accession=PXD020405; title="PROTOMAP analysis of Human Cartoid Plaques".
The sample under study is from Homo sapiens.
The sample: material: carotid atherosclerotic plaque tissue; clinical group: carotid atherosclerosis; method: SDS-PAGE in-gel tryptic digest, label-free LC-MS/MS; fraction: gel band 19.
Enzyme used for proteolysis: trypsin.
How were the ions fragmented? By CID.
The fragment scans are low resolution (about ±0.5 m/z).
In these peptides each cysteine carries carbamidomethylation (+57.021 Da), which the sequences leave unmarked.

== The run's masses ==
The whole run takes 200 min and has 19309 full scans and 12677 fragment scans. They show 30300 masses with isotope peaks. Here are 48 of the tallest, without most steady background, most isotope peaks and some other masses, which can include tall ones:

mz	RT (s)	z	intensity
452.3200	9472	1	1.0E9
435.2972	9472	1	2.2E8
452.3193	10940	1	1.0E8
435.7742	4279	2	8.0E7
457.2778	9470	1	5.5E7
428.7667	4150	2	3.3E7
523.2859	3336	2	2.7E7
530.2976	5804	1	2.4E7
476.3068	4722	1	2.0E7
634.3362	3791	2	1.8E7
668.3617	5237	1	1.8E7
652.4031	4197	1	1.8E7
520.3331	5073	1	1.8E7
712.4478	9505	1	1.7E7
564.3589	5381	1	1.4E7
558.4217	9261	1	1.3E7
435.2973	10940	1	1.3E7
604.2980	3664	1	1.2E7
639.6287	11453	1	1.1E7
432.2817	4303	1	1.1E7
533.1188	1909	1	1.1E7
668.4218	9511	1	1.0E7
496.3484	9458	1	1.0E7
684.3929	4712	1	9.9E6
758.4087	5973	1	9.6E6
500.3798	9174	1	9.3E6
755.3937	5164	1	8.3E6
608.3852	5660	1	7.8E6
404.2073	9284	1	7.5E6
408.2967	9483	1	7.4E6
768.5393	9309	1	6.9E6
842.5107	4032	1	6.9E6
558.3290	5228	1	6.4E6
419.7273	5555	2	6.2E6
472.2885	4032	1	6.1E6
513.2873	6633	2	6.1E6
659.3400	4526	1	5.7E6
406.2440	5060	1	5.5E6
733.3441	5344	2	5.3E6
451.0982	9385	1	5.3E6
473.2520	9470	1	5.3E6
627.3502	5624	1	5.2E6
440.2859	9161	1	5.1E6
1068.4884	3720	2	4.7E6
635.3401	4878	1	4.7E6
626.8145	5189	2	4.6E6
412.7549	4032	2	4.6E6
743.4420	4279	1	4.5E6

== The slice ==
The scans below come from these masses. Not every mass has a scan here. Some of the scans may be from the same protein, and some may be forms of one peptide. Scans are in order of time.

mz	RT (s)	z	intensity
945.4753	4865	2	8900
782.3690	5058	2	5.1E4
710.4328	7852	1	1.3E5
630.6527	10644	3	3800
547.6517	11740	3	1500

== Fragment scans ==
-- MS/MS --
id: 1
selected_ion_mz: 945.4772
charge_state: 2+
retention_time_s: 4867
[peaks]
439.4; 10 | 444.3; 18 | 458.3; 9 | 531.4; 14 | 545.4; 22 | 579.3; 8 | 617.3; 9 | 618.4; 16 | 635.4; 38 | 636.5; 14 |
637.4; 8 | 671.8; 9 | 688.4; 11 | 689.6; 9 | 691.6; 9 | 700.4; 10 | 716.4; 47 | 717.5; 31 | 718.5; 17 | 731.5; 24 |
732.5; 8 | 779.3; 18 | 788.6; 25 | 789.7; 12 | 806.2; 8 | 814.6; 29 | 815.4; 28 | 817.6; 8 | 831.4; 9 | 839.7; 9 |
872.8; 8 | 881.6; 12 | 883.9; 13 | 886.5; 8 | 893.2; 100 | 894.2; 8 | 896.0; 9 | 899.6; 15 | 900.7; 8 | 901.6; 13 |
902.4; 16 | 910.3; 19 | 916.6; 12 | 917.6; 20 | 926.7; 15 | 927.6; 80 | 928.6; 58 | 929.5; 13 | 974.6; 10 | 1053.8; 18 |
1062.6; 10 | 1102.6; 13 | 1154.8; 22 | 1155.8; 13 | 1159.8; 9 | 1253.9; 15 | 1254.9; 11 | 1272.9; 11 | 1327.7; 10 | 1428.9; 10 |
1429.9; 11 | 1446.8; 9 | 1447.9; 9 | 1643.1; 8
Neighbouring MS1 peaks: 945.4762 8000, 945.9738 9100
Candidate: MAAAAMAAAAGGGAGAARSLSR
Confidence in the match: probable, 90%
Source protein: ADP-ribosylhydrolase ARH3 (ADPRS, Q9NX46)
Peaks accounted for:
817.6 y8
1272.9 y15
831.4 b10
1428.9 b18
444.3 y4-H2O
618.4 y5 or b7
927.6 y10-H2O or b12-H2O
1429.9 b18 isotope

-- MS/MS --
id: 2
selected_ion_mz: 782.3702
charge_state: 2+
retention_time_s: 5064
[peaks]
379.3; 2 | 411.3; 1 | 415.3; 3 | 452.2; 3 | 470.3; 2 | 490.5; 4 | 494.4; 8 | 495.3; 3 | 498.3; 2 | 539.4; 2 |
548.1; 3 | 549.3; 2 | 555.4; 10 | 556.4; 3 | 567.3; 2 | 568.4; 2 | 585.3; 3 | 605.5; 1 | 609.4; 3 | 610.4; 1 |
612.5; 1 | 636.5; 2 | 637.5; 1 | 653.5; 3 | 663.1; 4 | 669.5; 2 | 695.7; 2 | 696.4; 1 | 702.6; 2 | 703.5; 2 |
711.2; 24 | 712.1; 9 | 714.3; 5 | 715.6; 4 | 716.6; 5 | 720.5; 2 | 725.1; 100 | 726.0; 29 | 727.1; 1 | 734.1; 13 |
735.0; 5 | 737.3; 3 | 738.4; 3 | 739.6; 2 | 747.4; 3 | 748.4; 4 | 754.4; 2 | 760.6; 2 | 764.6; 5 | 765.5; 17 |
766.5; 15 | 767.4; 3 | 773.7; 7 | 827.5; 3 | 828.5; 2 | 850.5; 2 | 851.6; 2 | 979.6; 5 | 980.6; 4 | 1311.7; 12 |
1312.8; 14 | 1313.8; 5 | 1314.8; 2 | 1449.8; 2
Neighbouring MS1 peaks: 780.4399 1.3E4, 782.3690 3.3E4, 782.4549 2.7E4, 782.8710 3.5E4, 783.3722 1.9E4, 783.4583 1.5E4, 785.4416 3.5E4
Candidate: IHNEDRSYKCNK
Confidence in the match: secure, 99%
Source protein: Putative zinc finger protein 137 (ZNF137P, P52743)
Peaks accounted for:
494.4 b4
609.4 b5
765.5 b6
747.4 b6-H2O
748.4 b6-NH3
495.3 b4 isotope

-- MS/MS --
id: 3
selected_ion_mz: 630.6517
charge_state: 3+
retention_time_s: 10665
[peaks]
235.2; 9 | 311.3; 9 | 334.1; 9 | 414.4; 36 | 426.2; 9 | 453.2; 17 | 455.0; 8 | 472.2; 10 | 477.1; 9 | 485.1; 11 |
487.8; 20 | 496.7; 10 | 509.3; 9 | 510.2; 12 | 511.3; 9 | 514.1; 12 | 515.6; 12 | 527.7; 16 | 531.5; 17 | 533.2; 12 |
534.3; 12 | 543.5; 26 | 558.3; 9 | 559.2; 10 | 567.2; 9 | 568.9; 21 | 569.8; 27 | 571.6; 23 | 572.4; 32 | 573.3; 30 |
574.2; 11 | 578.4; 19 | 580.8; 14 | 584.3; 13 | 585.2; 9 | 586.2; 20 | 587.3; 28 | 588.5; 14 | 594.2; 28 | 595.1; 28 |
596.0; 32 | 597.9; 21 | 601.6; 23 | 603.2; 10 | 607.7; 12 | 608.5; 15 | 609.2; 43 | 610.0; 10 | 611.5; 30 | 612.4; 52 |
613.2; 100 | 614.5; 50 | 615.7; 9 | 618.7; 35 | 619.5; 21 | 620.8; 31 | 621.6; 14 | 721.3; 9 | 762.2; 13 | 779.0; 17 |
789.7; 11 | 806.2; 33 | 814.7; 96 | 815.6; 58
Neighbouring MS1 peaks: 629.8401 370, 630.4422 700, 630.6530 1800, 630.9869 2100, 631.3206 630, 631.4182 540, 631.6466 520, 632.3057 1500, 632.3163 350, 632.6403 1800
Candidate: no confident match

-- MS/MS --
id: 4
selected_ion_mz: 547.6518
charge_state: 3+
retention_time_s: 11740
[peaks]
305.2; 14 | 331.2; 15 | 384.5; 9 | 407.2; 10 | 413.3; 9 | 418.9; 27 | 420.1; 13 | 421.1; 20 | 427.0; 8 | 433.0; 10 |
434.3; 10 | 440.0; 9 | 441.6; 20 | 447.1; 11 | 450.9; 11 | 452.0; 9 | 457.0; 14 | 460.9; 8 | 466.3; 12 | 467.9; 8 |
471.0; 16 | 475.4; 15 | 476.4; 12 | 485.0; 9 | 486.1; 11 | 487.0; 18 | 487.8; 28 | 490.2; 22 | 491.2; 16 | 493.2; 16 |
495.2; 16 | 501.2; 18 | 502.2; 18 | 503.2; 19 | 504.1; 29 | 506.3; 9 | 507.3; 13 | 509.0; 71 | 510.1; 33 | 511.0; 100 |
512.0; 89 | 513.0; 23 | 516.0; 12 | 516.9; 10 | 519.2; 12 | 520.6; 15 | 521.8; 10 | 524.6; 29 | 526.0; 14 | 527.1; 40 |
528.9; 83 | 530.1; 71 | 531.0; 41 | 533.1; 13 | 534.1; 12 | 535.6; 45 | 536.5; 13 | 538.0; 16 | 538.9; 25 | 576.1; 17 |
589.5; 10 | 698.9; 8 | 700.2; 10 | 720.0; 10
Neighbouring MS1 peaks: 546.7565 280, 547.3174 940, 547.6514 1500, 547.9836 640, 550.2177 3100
Candidate: LQAQVLKLQQRCR
Confidence in the match: probable, 85%
Source protein: Huntingtin-associated protein 1 (HAP1, P54257)
Peaks accounted for:
576.1 b10^2+

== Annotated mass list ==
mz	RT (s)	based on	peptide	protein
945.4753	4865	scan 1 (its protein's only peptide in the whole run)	MAAAAMAAAAGGGAGAARSLSR	ADPRS (rests on one peptide)
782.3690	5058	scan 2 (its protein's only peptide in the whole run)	IHNEDRSYKCNK	ZNF137P (rests on one peptide)
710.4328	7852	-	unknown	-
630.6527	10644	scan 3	unknown	-
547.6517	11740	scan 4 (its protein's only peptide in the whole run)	LQAQVLKLQQRCR	HAP1 (rests on one peptide)